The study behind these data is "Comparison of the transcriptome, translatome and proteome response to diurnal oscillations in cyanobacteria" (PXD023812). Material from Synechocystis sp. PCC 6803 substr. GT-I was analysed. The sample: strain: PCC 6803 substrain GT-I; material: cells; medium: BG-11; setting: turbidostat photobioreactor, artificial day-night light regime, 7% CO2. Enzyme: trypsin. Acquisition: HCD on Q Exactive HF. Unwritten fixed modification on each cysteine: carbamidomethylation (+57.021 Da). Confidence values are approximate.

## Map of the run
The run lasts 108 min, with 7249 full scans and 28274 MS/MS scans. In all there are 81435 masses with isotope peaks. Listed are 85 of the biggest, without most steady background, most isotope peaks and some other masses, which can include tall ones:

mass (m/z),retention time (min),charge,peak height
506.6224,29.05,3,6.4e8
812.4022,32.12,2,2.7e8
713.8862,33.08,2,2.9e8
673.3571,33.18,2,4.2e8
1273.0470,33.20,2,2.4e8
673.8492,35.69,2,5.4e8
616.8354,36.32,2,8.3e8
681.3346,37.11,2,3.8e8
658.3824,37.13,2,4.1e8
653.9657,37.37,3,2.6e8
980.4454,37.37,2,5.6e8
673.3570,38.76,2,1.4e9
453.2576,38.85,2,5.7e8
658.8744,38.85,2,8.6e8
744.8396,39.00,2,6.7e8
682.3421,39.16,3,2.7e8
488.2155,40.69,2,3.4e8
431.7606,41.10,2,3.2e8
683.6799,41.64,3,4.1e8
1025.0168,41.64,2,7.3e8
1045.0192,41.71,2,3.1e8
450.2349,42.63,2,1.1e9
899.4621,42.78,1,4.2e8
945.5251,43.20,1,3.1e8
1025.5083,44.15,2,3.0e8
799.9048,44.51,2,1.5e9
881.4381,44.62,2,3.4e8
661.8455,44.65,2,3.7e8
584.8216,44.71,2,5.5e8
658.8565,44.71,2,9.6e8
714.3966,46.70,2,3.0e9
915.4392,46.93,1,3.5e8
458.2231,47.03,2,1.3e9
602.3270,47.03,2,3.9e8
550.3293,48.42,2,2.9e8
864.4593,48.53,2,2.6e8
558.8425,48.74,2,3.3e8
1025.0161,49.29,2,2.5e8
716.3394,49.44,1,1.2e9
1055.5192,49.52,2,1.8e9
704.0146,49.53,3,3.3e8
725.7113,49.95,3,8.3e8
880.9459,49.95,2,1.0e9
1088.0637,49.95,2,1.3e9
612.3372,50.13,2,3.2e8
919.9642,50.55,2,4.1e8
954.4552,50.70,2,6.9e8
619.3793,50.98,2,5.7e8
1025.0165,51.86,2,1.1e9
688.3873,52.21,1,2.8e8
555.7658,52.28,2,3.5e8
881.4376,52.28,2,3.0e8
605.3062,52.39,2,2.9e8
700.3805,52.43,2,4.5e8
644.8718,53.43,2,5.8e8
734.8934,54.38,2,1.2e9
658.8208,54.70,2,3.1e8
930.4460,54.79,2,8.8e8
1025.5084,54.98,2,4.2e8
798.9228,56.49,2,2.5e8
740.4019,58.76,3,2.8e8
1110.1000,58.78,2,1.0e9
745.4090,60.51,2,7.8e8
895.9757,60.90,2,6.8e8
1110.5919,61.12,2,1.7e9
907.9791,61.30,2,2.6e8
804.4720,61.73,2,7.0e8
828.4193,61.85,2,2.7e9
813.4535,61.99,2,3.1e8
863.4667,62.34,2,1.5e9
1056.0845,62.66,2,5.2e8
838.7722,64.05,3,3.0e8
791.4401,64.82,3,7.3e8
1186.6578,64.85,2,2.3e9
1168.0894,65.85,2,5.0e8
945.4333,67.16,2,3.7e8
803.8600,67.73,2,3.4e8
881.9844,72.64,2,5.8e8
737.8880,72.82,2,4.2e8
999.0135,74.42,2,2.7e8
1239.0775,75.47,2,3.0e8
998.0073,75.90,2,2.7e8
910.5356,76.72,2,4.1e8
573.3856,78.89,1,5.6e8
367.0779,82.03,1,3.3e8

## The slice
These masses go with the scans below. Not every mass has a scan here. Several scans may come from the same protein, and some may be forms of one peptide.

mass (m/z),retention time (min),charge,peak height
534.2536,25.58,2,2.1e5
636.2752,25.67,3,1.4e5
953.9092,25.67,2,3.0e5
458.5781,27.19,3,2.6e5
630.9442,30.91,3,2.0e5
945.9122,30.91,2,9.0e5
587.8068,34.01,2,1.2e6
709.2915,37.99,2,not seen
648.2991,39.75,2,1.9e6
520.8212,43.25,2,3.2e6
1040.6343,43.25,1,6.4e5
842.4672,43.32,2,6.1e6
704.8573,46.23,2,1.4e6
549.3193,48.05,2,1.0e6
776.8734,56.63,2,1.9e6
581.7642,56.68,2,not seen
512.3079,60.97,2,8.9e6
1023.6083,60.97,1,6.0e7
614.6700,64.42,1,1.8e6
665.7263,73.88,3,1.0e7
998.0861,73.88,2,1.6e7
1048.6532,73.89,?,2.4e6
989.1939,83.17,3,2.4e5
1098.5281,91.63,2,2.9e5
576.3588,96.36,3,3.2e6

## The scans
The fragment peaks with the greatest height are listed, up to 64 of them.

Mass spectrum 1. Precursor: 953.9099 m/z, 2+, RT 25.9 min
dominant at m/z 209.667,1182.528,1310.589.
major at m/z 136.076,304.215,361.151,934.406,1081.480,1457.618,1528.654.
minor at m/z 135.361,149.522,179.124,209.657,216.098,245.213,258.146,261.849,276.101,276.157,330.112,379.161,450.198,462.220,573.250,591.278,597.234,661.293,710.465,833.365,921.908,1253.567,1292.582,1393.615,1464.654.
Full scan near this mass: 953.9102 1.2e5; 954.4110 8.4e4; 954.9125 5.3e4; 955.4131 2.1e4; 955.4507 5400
Peak annotations: 276.157 = y2 +EK | 462.220 = y4 +GE | 833.365 = y7 +NEQ | 934.406 = y8 +T | 1081.480 = y9 +F | 1182.528 = y10 +T | 1253.567 = y11 +A | 1310.589 = y12 +G | 1457.618 = y13 +M[Oxidation] | 1528.654 = y14 +A | 379.161 = b3 +YSQ | 450.198 = b4 +A | 597.234 = b5 +M[Oxidation] | 258.146 = y2-H2O | 573.250 = y5-NH3 | 1292.582 = y12-H2O | 1393.615 = y13-CH4SO | 1464.654 = y14-CH4SO | 361.151 = b3-H2O | 661.293 = b7-CH4SO | 921.908 = parent-CH4SO²⁺ | 216.098 = internal SQ | 276.101 = internal AM[Oxidation]G | 136.076 = Y immonium
Candidates, best first:
- YSQAM[Oxidation]GATFTNEQGEEK (0.99)
Protein: Proline--tRNA ligase (proS, P73942)

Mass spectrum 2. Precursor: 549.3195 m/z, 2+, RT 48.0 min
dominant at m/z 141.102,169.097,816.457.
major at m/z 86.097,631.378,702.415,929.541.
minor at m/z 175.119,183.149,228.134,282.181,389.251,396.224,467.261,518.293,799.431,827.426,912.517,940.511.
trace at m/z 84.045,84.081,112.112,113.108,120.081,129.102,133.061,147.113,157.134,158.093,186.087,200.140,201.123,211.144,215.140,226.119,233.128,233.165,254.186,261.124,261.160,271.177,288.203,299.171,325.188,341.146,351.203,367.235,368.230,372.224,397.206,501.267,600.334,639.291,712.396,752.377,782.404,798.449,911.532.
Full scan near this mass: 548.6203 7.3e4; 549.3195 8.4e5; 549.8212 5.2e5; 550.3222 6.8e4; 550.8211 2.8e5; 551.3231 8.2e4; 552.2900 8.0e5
Peak annotations: 175.119 = y1 +R | 288.203 = y2 +L | 389.251 = y3 +T | 518.293 = y4 +E | 631.378 = y5 +L | 702.415 = y6 +A | 816.457 = y7 +N | 929.541 = y8 +I | 169.097 = b2 +[Delta:H(2)C(2)]-AA | 282.181 = b3 +I | 396.224 = b4 +N | 467.261 = b5 +A | 158.093 = y1-NH3 | 271.177 = y2-NH3 | 372.224 = y3-NH3 | 501.267 = y4-NH3 | 798.449 = y7-H2O | 799.431 = y7-NH3 | 911.532 = y8-H2O | 912.517 = y8-NH3 | 141.102 = a2 | 254.186 = a3 | 368.230 = a4 | 186.087 = internal NA | 200.140 = internal IN-CO | 215.140 = internal TL | 228.134 = internal IN | 299.171 = internal AIN | 84.045 = E-H2O immonium | 86.097 = L/I immonium
Candidates, best first:
- [Delta:H(2)C(2)]-AAINALETLR (0.85)
Protein: Small ribosomal subunit protein uS5 (rpsE, P73304)

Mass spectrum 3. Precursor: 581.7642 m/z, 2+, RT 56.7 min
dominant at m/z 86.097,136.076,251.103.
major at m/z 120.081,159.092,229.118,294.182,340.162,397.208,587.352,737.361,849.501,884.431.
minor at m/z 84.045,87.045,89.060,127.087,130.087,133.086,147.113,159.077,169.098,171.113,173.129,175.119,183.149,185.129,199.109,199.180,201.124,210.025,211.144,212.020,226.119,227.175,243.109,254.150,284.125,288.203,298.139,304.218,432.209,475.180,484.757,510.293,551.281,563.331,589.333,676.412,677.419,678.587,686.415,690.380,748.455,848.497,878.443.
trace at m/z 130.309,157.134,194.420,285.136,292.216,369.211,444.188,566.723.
Peak annotations: 147.113 = y1 +K | 294.182 = y2 +F | 551.281 = y4 +EQ | 737.361 = y5 +W | 884.431 = y6 +F | 130.087 = y1-NH3 | 251.103 = a2 | 444.188 = internal WEQ | 84.045 = E-H2O immonium | 120.081 = F immonium | 136.076 = Y immonium | 159.092 = W immonium
Candidates, best first:
- DYFWEQFK (0.99)
Protein: Slr1501 protein (slr1501, P72625)

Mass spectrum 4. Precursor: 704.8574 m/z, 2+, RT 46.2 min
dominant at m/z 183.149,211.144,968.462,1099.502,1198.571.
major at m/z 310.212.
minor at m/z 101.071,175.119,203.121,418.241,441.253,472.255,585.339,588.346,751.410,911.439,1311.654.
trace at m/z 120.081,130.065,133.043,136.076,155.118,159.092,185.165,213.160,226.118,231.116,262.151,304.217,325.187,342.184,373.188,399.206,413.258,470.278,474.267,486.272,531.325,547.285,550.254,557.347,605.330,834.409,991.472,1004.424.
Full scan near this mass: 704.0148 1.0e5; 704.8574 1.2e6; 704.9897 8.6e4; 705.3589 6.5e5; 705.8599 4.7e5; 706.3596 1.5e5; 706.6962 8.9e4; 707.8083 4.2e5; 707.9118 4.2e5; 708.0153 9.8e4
Peak annotations: 175.119 = y1 +R | 262.151 = y2 +S | 418.241 = y4 +GV | 531.325 = y5 +I | 588.346 = y6 +G | 751.410 = y7 +Y | 911.439 = y8 +C | 968.462 = y9 +G | 1099.502 = y10 +M | 550.254 = y10²⁺ | 1198.571 = y11 +V | 1311.654 = y12 +L | 211.144 = b2 +PL | 310.212 = b3 +V | 441.253 = b4 +M | 991.472 = b9 | 183.149 = a2 | 413.258 = a4 | 185.165 = internal LV-CO | 203.121 = internal VM-CO | 213.160 = internal LV | 231.116 = internal VM | 133.043 = C(cam) immonium | 136.076 = Y immonium
Candidates, best first:
- PLVMGCYGIGVSR (0.99)
Protein: Proline--tRNA ligase (proS, P73942)

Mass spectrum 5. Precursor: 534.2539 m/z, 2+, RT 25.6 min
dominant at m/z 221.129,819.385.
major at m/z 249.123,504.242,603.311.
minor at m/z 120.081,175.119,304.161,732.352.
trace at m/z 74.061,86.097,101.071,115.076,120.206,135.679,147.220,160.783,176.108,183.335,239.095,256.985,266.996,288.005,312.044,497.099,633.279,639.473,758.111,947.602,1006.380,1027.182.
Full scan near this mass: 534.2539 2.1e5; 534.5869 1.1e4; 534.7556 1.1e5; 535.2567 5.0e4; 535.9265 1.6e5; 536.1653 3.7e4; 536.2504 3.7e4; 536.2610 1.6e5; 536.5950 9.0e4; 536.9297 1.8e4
Peak annotations: 175.119 = y1 +R | 304.161 = y2 +E | 504.242 = y4 +AE | 603.311 = y5 +V | 732.352 = y6 +E | 819.385 = y7 +S | 249.123 = b2 +TF | 74.061 = a1 | 221.129 = a2 | 120.081 = F immonium
Candidates, best first:
- TFSEVAEER (0.99)
Protein: Small ribosomal subunit protein uS5 (rpsE, P73304)

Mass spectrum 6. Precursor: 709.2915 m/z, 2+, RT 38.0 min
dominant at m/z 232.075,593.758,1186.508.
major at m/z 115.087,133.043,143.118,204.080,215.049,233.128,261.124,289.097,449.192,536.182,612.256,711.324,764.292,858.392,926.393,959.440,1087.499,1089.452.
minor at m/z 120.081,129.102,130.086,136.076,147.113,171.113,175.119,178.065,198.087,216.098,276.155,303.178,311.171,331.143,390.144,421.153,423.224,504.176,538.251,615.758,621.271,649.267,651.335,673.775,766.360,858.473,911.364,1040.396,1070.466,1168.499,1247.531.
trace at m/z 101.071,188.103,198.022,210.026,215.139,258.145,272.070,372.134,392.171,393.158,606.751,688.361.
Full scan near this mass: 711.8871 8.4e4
Peak annotations: 147.113 = y1 +K | 276.155 = y2 +E | 423.224 = y3 +F | 538.251 = y4 +D | 651.335 = y5 +I | 766.360 = y6 +D | 926.393 = y7 +C | 1089.452 = y8 +Y | 1186.508 = y9 +P | 593.758 = y9²⁺ | 673.775 = y10²⁺ +C | 232.075 = b2 +AC | 129.102 = y1-H2O | 130.086 = y1-NH3 | 258.145 = y2-H2O | 1168.499 = y9-H2O | 204.080 = a2 | 233.128 = internal PY-CO | 261.124 = internal PY | 421.153 = internal CPY | 504.176 = internal CDID | 536.182 = internal PYCD | 649.267 = internal PYCDI | 764.292 = internal PYCDID | 120.081 = F immonium | 133.043 = C(cam) immonium | 136.076 = Y immonium
Candidates, best first:
- ACPYCDIDFEK (0.99)
Protein: Lipoyl synthase 1 (lipA1, P72980)

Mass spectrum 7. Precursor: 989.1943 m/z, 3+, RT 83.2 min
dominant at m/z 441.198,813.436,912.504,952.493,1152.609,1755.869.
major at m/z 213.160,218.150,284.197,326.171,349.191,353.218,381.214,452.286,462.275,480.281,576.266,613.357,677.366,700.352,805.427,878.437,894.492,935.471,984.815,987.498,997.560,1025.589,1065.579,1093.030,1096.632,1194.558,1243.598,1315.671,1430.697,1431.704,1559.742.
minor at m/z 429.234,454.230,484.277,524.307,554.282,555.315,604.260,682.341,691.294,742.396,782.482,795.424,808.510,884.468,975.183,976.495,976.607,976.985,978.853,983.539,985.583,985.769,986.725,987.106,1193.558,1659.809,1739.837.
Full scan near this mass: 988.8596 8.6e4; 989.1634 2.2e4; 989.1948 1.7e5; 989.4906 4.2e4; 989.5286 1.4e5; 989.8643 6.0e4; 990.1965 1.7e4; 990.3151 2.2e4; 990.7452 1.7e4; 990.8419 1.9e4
Peak annotations: 218.150 = y2 +AK | 349.191 = y3 +M | 462.275 = y4 +L | 677.366 = y6 +NT | 805.427 = y7 +Q | 952.493 = y8 +F | 1065.579 = y9 +L | 1152.609 = y10 +S | 1315.671 = y11 +Y | 1430.697 = y12 +D | 1559.742 = y13 +E | 1755.869 = y15 +PV | 878.437 = y15²⁺ | 213.160 = b2 +LV | 429.234 = b4 +ES | 613.357 = b6 +LA | 742.396 = b7 +E | 813.436 = b8 +A | 912.504 = b9 +V | 1025.589 = b10 +I | 1096.632 = b11 +A | 935.471 = y8-NH3 | 524.307 = b5-H2O | 795.424 = b8-H2O | 894.492 = b9-H2O | 284.197 = internal AVI | 326.171 = internal PVE | 441.198 = internal PVED | 604.260 = internal PVEDY | 691.294 = internal PVEDYS | 1431.704 = y12+i
Candidates, best first:
- LVESLAEAVIALPVEDYSLFQNTLMAK via the M+1 peak (0.99)
Protein: Slr1209 protein (slr1209, P73360)

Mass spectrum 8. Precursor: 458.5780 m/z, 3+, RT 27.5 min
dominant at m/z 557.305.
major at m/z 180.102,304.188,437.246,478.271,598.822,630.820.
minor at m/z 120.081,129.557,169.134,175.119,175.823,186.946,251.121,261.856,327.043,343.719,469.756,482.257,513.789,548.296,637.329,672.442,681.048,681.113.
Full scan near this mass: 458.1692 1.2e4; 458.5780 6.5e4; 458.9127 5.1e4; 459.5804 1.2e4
Peak annotations: 175.119 = y1 +R | 343.719 = y5²⁺ | 478.271 = y8²⁺ +PGD | 513.789 = y9²⁺ +A | 557.305 = y10²⁺ +S | 630.820 = y11²⁺ +M[Oxidation] | 469.756 = y8-NH3²⁺ | 548.296 = y10-H2O²⁺ | 598.822 = y11-CH4SO²⁺ | 437.246 = parent-CH4SO³⁺
Candidates, best first:
- LM[Oxidation]SAPGDRELLR (0.99)
Protein: Slr0384 protein (slr0384, Q55598)

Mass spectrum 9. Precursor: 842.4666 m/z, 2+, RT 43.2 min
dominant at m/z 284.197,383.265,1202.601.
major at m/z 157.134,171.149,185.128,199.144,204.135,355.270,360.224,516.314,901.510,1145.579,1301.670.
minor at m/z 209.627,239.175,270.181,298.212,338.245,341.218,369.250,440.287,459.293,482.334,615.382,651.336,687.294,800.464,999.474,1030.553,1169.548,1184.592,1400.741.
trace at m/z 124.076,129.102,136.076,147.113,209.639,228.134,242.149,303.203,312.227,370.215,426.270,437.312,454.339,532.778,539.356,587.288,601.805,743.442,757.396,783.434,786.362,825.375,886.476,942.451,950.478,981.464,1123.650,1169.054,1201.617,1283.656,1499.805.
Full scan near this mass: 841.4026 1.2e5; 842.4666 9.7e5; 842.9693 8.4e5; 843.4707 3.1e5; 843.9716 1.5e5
Peak annotations: 147.113 = y1 +K | 204.135 = y2 +G | 303.203 = y3 +V | 360.224 = y4 +G | 459.293 = y5 +V | 516.314 = y6 +G | 615.382 = y7 +V | 743.442 = y8 +Q | 800.464 = y9 +G | 901.510 = y10 +T | 1030.553 = y11 +E | 1145.579 = y12 +N[Deamidated] | 1202.601 = y13 +G | 601.805 = y13²⁺ | 1301.670 = y14 +V | 651.336 = y14²⁺ | 1400.741 = y15 +V | 1499.805 = y16 +V | 185.128 = b2 +AI | 284.197 = b3 +V | 383.265 = b4 +V | 482.334 = b5 +V | 539.356 = b6 +G | 129.102 = y1-H2O | 1184.592 = y13-H2O | 1283.656 = y14-H2O | 157.134 = a2 | 355.270 = a4 | 454.339 = a5 | 171.149 = internal VV-CO | 199.144 = internal VV | 228.134 = internal QV | 298.212 = internal VVV | 312.227 = internal IVV
Candidates, best first:
- AIVVVGN[Deamidated]ETGQVGVGVGK (0.99)
Protein: Small ribosomal subunit protein uS5 (rpsE, P73304)

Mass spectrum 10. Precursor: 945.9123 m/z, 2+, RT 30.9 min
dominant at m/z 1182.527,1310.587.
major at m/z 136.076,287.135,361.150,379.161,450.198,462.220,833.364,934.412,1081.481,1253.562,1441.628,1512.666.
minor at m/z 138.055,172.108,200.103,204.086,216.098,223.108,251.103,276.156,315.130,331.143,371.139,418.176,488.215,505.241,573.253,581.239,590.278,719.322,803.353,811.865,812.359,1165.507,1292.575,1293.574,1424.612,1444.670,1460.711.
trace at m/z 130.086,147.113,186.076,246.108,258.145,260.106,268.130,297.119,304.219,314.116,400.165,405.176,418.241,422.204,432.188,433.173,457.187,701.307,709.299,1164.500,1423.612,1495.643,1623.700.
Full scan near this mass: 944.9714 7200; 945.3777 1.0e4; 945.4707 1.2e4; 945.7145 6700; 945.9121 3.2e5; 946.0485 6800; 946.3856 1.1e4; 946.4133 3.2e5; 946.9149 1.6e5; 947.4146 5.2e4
Against scan 1, the neutral mass is about 16.00 Da lighter. Recurring here: scan 1's y2, y4, y7, y8, y9, y10, y11 and y12. Moved by the same mass: scan 1's b5 to 581.239, y13 to 1441.628, y14 to 1512.666.
Peak annotations: 147.113 = y1 +K | 276.156 = y2 +E | 462.220 = y4 +GE | 590.278 = y5 +Q | 719.322 = y6 +E | 833.364 = y7 +N | 934.412 = y8 +T | 1081.481 = y9 +F | 1182.527 = y10 +T | 1253.562 = y11 +A | 1310.587 = y12 +G | 1441.628 = y13 +M | 1512.666 = y14 +A | 251.103 = b2 +YS | 379.161 = b3 +Q | 450.198 = b4 +A | 581.239 = b5 +M | 709.299 = b7 +GA | 130.086 = y1-NH3 | 258.145 = y2-H2O | 573.253 = y5-NH3 | 701.307 = y6-H2O | 1165.507 = y10-NH3 | 1292.575 = y12-H2O | 1423.612 = y13-H2O | 1424.612 = y13-NH3 | 1495.643 = y14-NH3 | 1623.700 = y15-NH3 | 811.865 = y15-H2O²⁺ | 812.359 = y15-NH3²⁺ | 361.150 = b3-H2O | 432.188 = b4-H2O | 433.173 = b4-NH3 | 223.108 = a2 | 422.204 = a4 | 172.108 = internal QA-CO | 200.103 = internal QA | 216.098 = internal SQ | 260.106 = internal AMG | 287.135 = internal SQA | 297.119 = internal EQG-H2O | 315.130 = internal EQG | 331.143 = internal QAM | 418.176 = internal SQAM | 136.076 = Y immonium | 1293.574 = y12-H2O+i
Candidates, best first:
- YSQAMGATFTNEQGEEK (0.99)
Protein: Proline--tRNA ligase (proS, P73942)

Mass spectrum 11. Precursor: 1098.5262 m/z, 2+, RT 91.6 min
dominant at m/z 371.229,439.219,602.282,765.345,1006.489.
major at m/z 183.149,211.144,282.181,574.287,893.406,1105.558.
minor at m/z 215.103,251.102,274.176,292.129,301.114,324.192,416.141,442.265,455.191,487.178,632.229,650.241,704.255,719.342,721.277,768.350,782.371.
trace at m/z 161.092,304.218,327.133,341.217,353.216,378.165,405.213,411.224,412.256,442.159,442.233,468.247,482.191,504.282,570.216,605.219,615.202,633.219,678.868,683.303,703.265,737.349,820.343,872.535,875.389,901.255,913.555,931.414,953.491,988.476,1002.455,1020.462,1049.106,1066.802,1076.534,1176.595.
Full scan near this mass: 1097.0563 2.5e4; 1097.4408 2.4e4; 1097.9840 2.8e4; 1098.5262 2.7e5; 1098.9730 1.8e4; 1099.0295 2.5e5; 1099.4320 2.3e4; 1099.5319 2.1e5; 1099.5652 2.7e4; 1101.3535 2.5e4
Peak annotations: 161.092 = y2 +AA | 274.176 = y3 +L | 371.229 = y4 +P | 442.265 = y5 +A | 1020.462 = y10 | 324.192 = b3 +[Gln->pyro-Glu]-QLV | 439.219 = b4 +D | 602.282 = b5 +Y | 765.345 = b6 +Y | 893.406 = b7 +Q | 1006.489 = b8 +L | 1105.558 = b9 +V | 1176.595 = b10 +A | 353.216 = y4-H2O | 782.371 = y8-H2O | 1002.455 = y10-H2O | 875.389 = b7-H2O | 988.476 = b8-H2O | 411.224 = a4 | 574.287 = a5 | 737.349 = a6 | 183.149 = internal PL-CO | 211.144 = internal PL | 215.103 = internal VD | 282.181 = internal APL | 292.129 = internal YQ | 301.114 = internal GEN | 327.133 = internal YY | 341.217 = internal QLV | 378.165 = internal VDY | 405.213 = internal YQL | 412.256 = internal QLVA | 416.141 = internal GEND | 442.159 = internal DYY | 455.191 = internal YYQ | 504.282 = internal YQLV | 570.216 = internal DYYQ
Candidates, best first:
- [Gln->pyro-Glu]-QLVDYYQLVAYGENDAPLAA (0.99)
Protein: Slr0384 protein (slr0384, Q55598)

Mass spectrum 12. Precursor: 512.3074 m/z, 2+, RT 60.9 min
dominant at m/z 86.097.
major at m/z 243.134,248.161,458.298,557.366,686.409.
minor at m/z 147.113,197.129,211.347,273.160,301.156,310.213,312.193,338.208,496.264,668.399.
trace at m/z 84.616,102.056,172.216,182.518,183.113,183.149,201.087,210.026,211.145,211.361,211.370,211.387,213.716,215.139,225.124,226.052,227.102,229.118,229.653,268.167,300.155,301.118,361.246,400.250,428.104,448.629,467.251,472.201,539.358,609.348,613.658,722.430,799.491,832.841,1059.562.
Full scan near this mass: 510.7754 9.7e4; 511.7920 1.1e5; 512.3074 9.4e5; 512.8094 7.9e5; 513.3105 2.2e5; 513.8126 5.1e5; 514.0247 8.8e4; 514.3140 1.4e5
Peak annotations: 147.113 = y1 +K | 248.161 = y2 +T | 361.246 = y3 +L | 458.298 = y4 +P | 229.653 = y4²⁺ | 557.366 = y5 +V | 686.409 = y6 +E | 799.491 = y7 +I | 400.250 = y7²⁺ | 225.124 = b2 +[Gln->pyro-Glu]-QL | 338.208 = b3 +I | 467.251 = b4 +E | 539.358 = y5-H2O | 668.399 = y6-H2O | 197.129 = a2 | 310.213 = a3 | 183.149 = internal PL-CO | 211.145 = internal PL | 215.139 = internal LT | 229.118 = internal EV | 243.134 = internal IE | 312.193 = internal PLT | 86.097 = L/I immonium | 102.056 = E immonium
Candidates, best first:
- [Gln->pyro-Glu]-QLIEVPLTK (0.99)
Protein: Small ribosomal subunit protein uS5 (rpsE, P73304)

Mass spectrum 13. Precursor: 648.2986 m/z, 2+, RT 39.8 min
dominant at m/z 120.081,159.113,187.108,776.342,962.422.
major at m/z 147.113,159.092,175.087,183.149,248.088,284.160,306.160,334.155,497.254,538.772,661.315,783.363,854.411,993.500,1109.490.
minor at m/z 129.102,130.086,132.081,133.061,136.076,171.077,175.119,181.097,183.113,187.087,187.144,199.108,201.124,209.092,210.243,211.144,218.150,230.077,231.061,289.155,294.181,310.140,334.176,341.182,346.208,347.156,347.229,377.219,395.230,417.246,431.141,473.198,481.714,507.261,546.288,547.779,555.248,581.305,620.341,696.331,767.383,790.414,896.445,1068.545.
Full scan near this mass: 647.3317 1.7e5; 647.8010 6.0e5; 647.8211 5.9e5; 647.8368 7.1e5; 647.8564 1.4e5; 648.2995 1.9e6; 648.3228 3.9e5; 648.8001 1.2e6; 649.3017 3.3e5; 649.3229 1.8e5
Peak annotations: 147.113 = y1 +K | 218.150 = y2 +A | 346.208 = y3 +Q | 417.246 = y4 +A | 546.288 = y5 +E | 661.315 = y6 +D | 776.342 = y7 +D | 962.422 = y8 +W | 481.714 = y8²⁺ | 1109.490 = y9 +F | 555.248 = y9²⁺ | 187.108 = b2 +SV | 334.176 = b3 +F | 129.102 = y1-H2O | 130.086 = y1-NH3 | 201.124 = y2-NH3 | 473.198 = y8-NH3²⁺ | 159.113 = a2 | 231.061 = internal DD | 306.160 = internal FW-CO | 334.155 = internal FW | 431.141 = internal DDEA | 120.081 = F immonium | 159.092 = W immonium
Candidates, best first:
- SVFWDDEAQAK (0.99)
Protein: Fructokinase (cscK, P73521)

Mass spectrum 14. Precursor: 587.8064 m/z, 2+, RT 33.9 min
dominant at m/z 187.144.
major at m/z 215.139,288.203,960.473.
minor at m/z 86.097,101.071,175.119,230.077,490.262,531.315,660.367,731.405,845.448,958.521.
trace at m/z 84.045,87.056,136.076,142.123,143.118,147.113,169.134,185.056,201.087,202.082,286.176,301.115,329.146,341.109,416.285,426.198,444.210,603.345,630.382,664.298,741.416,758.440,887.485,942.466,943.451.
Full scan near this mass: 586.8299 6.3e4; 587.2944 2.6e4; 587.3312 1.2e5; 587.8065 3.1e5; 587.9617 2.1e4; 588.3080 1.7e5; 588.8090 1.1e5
Peak annotations: 147.113 = y1 +K | 660.367 = y6 | 731.405 = y7 +A | 444.210 = b4 | 426.198 = b4-H2O | 84.045 = E-H2O immonium | 86.097 = L/I immonium | 87.056 = N immonium | 101.071 = Q immonium
Candidates, best first:
- VESQASNQALK (0.90)
Protein: Sll1757 protein (sll1757, P73652)

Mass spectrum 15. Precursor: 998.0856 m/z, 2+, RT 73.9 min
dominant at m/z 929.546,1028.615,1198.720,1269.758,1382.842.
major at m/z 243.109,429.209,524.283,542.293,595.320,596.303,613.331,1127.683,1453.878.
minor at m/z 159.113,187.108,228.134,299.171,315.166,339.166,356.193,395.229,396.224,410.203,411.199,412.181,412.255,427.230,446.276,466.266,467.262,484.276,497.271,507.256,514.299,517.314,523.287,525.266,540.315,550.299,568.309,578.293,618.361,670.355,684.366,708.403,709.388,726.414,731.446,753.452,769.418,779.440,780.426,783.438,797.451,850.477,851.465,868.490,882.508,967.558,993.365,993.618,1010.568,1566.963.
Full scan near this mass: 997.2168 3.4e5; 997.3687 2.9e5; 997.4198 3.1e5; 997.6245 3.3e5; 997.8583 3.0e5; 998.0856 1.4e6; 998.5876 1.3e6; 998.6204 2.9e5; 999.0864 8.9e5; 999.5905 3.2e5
Peak annotations: 446.276 = y3 +WIK | 517.314 = y4 +A | 618.361 = y5 +T | 731.446 = y6 +L | 929.546 = y8 +PT | 1028.615 = y9 +V | 1127.683 = y10 +V | 1198.720 = y11 +A | 1269.758 = y12 +A | 1382.842 = y13 +I | 1453.878 = y14 +A | 1566.963 = y15 +L | 187.108 = b2 +SV | 315.166 = b3 +Q | 429.209 = b4 +N | 542.293 = b5 +L | 613.331 = b6 +A | 726.414 = b7 +I | 797.451 = b8 +A | 868.490 = b9 +A | 967.558 = b10 +V | 411.199 = b4-H2O | 412.181 = b4-NH3 | 524.283 = b5-H2O | 525.266 = b5-NH3 | 595.320 = b6-H2O | 596.303 = b6-NH3 | 708.403 = b7-H2O | 709.388 = b7-NH3 | 779.440 = b8-H2O | 780.426 = b8-NH3 | 850.477 = b9-H2O | 851.465 = b9-NH3 | 159.113 = a2 | 514.299 = a5 | 228.134 = internal VQ | 243.109 = internal QN | 299.171 = internal NLA | 356.193 = internal QNL | 412.255 = internal NLAI | 427.230 = internal QNLA | 484.276 = internal PTLTA | 670.355 = internal PTLTAW
Candidates, best first:
- SVQNLAIAAVVPTLTAWIK (0.99)
Protein: Proline--tRNA ligase (proS, P73942)

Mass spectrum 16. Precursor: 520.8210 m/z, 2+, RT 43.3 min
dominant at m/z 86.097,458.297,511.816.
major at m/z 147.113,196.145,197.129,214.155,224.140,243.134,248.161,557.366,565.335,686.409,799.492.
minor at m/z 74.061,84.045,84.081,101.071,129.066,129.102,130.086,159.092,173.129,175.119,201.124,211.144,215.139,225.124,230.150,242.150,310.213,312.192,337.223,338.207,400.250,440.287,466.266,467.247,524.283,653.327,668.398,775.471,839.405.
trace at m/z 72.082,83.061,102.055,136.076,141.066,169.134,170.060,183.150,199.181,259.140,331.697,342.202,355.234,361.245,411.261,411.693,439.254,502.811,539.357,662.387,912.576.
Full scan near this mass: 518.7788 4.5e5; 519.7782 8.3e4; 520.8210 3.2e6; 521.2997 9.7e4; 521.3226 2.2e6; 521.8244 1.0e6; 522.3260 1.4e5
Relative to scan 12, the neutral mass is about 17.03 Da heavier. Recurring here: scan 12's y1, y2, y3, y4, y5, y6, y7 and y7²⁺. Moved by the same mass: that scan's b2 to 242.150, b3 to 355.234.
Peak annotations: 147.113 = y1 +K | 248.161 = y2 +T | 361.245 = y3 +L | 458.297 = y4 +P | 557.366 = y5 +V | 686.409 = y6 +E | 799.492 = y7 +I | 400.250 = y7²⁺ | 912.576 = y8 +L | 242.150 = b2 +QL | 355.234 = b3 +I | 129.102 = y1-H2O | 130.086 = y1-NH3 | 230.150 = y2-H2O | 440.287 = y4-H2O | 539.357 = y5-H2O | 668.398 = y6-H2O | 224.140 = b2-H2O | 225.124 = b2-NH3 | 337.223 = b3-H2O | 338.207 = b3-NH3 | 466.266 = b4-H2O | 467.247 = b4-NH3 | 565.335 = b5-H2O | 662.387 = b6-H2O | 775.471 = b7-H2O | 101.071 = a1 | 214.155 = a2 | 511.816 = parent-H2O²⁺ | 169.134 = internal VP-CO | 183.150 = internal PL-CO | 197.129 = internal VP | 211.144 = internal PL | 215.139 = internal LT | 243.134 = internal IE | 310.213 = internal VPL | 312.192 = internal PLT | 342.202 = internal IEV | 411.261 = internal VPLT | 439.254 = internal IEVP | 72.082 = V immonium | 74.061 = T immonium | 84.045 = E-H2O immonium | 84.081 = K-NH3 immonium | 86.097 = L/I immonium | 102.055 = E immonium
Candidates, best first:
- QLIEVPLTK (0.99)
Protein: Small ribosomal subunit protein uS5 (rpsE, P73304)

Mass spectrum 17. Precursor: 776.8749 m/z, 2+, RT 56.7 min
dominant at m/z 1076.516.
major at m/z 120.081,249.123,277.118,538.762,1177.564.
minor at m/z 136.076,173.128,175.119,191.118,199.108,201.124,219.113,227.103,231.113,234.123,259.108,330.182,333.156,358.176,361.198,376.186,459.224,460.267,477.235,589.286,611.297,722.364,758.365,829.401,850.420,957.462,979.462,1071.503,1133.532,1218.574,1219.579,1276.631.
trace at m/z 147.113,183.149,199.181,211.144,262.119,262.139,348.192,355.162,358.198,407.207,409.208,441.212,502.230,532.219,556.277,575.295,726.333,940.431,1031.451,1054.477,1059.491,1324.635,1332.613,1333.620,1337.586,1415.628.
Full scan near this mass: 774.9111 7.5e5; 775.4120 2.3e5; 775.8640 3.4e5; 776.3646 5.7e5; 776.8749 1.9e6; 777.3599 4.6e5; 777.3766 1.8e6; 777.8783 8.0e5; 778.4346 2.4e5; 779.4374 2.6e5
Peak annotations: 175.119 = y1 +R | 361.198 = y2 +W | 460.267 = y3 +V | 575.295 = y4 +D | 722.364 = y5 +F | 850.420 = y6 +Q | 979.462 = y7 +E | 1076.516 = y8 +P | 538.762 = y8²⁺ | 1177.564 = y9 +T | 589.286 = y9²⁺ | 1276.631 = y10 +V | 277.118 = b2 +EF | 376.186 = b3 +V | 477.235 = b4 +T | 1059.491 = y8-NH3 | 259.108 = b2-H2O | 358.176 = b3-H2O | 459.224 = b4-H2O | 556.277 = b5-H2O | 249.123 = a2 | 348.192 = a3 | 173.128 = internal VT-CO | 199.108 = internal TP | 201.124 = internal VT | 227.103 = internal PE | 355.162 = internal PEQ | 502.230 = internal PEQF | 120.081 = F immonium
Candidates, best first:
- EFVTPEQFDVWR (0.99)
Protein: Lipoyl synthase 1 (lipA1, P72980)

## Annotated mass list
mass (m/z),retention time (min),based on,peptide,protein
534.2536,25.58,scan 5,TFSEVAEER,rpsE
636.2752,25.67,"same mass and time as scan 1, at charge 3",YSQAM[Oxidation]GATFTNEQGEEK,proS
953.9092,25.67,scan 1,YSQAM[Oxidation]GATFTNEQGEEK,proS
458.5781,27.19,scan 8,LM[Oxidation]SAPGDRELLR,Slr0384 protein (Q55598)
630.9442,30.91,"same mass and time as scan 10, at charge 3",YSQAMGATFTNEQGEEK,proS
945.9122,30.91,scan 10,YSQAMGATFTNEQGEEK,proS
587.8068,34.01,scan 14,VESQASNQALK,Sll1757 protein (P73652)
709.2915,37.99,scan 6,ACPYCDIDFEK,lipA1
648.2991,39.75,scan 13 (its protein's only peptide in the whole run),SVFWDDEAQAK,cscK (rests on one peptide)
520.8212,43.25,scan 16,QLIEVPLTK,rpsE
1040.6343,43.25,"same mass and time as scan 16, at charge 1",QLIEVPLTK,rpsE
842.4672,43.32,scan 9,AIVVVGN[Deamidated]ETGQVGVGVGK,rpsE
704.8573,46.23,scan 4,PLVMGCYGIGVSR,proS
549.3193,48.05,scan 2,[Delta:H(2)C(2)]-AAINALETLR,rpsE
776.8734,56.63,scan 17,EFVTPEQFDVWR,lipA1
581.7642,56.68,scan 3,DYFWEQFK,Slr1501 protein (P72625)
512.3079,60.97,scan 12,[Gln->pyro-Glu]-QLIEVPLTK,rpsE
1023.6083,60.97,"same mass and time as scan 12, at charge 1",[Gln->pyro-Glu]-QLIEVPLTK,rpsE
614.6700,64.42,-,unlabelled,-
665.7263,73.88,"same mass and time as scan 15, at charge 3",SVQNLAIAAVVPTLTAWIK,proS
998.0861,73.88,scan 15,SVQNLAIAAVVPTLTAWIK,proS
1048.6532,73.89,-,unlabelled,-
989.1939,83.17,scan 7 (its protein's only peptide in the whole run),LVESLAEAVIALPVEDYSLFQNTLMAK via the M+1 peak,Slr1209 protein (P73360) (rests on one peptide)
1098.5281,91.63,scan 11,[Gln->pyro-Glu]-QLVDYYQLVAYGENDAPLAA,Slr0384 protein (Q55598)
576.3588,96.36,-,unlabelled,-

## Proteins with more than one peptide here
- Scans 1, 4, 10 and 15: 3 peptides of Proline--tRNA ligase (proS, P73942). These scans cover residues 449-478 and 579-597 of its 603 residues.
- Scans 2, 5, 9, 12 and 16: 4 peptides of Small ribosomal subunit protein uS5 (rpsE, P73304). These scans cover residues 41-58, 76-84 and 146-164 of its 173 residues.
- Scans 6 and 17: 2 peptides of Lipoyl synthase 1 (lipA1, P72980). These scans cover residues 63-73 and 243-254 of its 289 residues.
- Scans 8 and 11: 2 peptides of Slr0384 protein (slr0384, Q55598). These scans cover residues 361-372 and 390-409 of its 409 residues.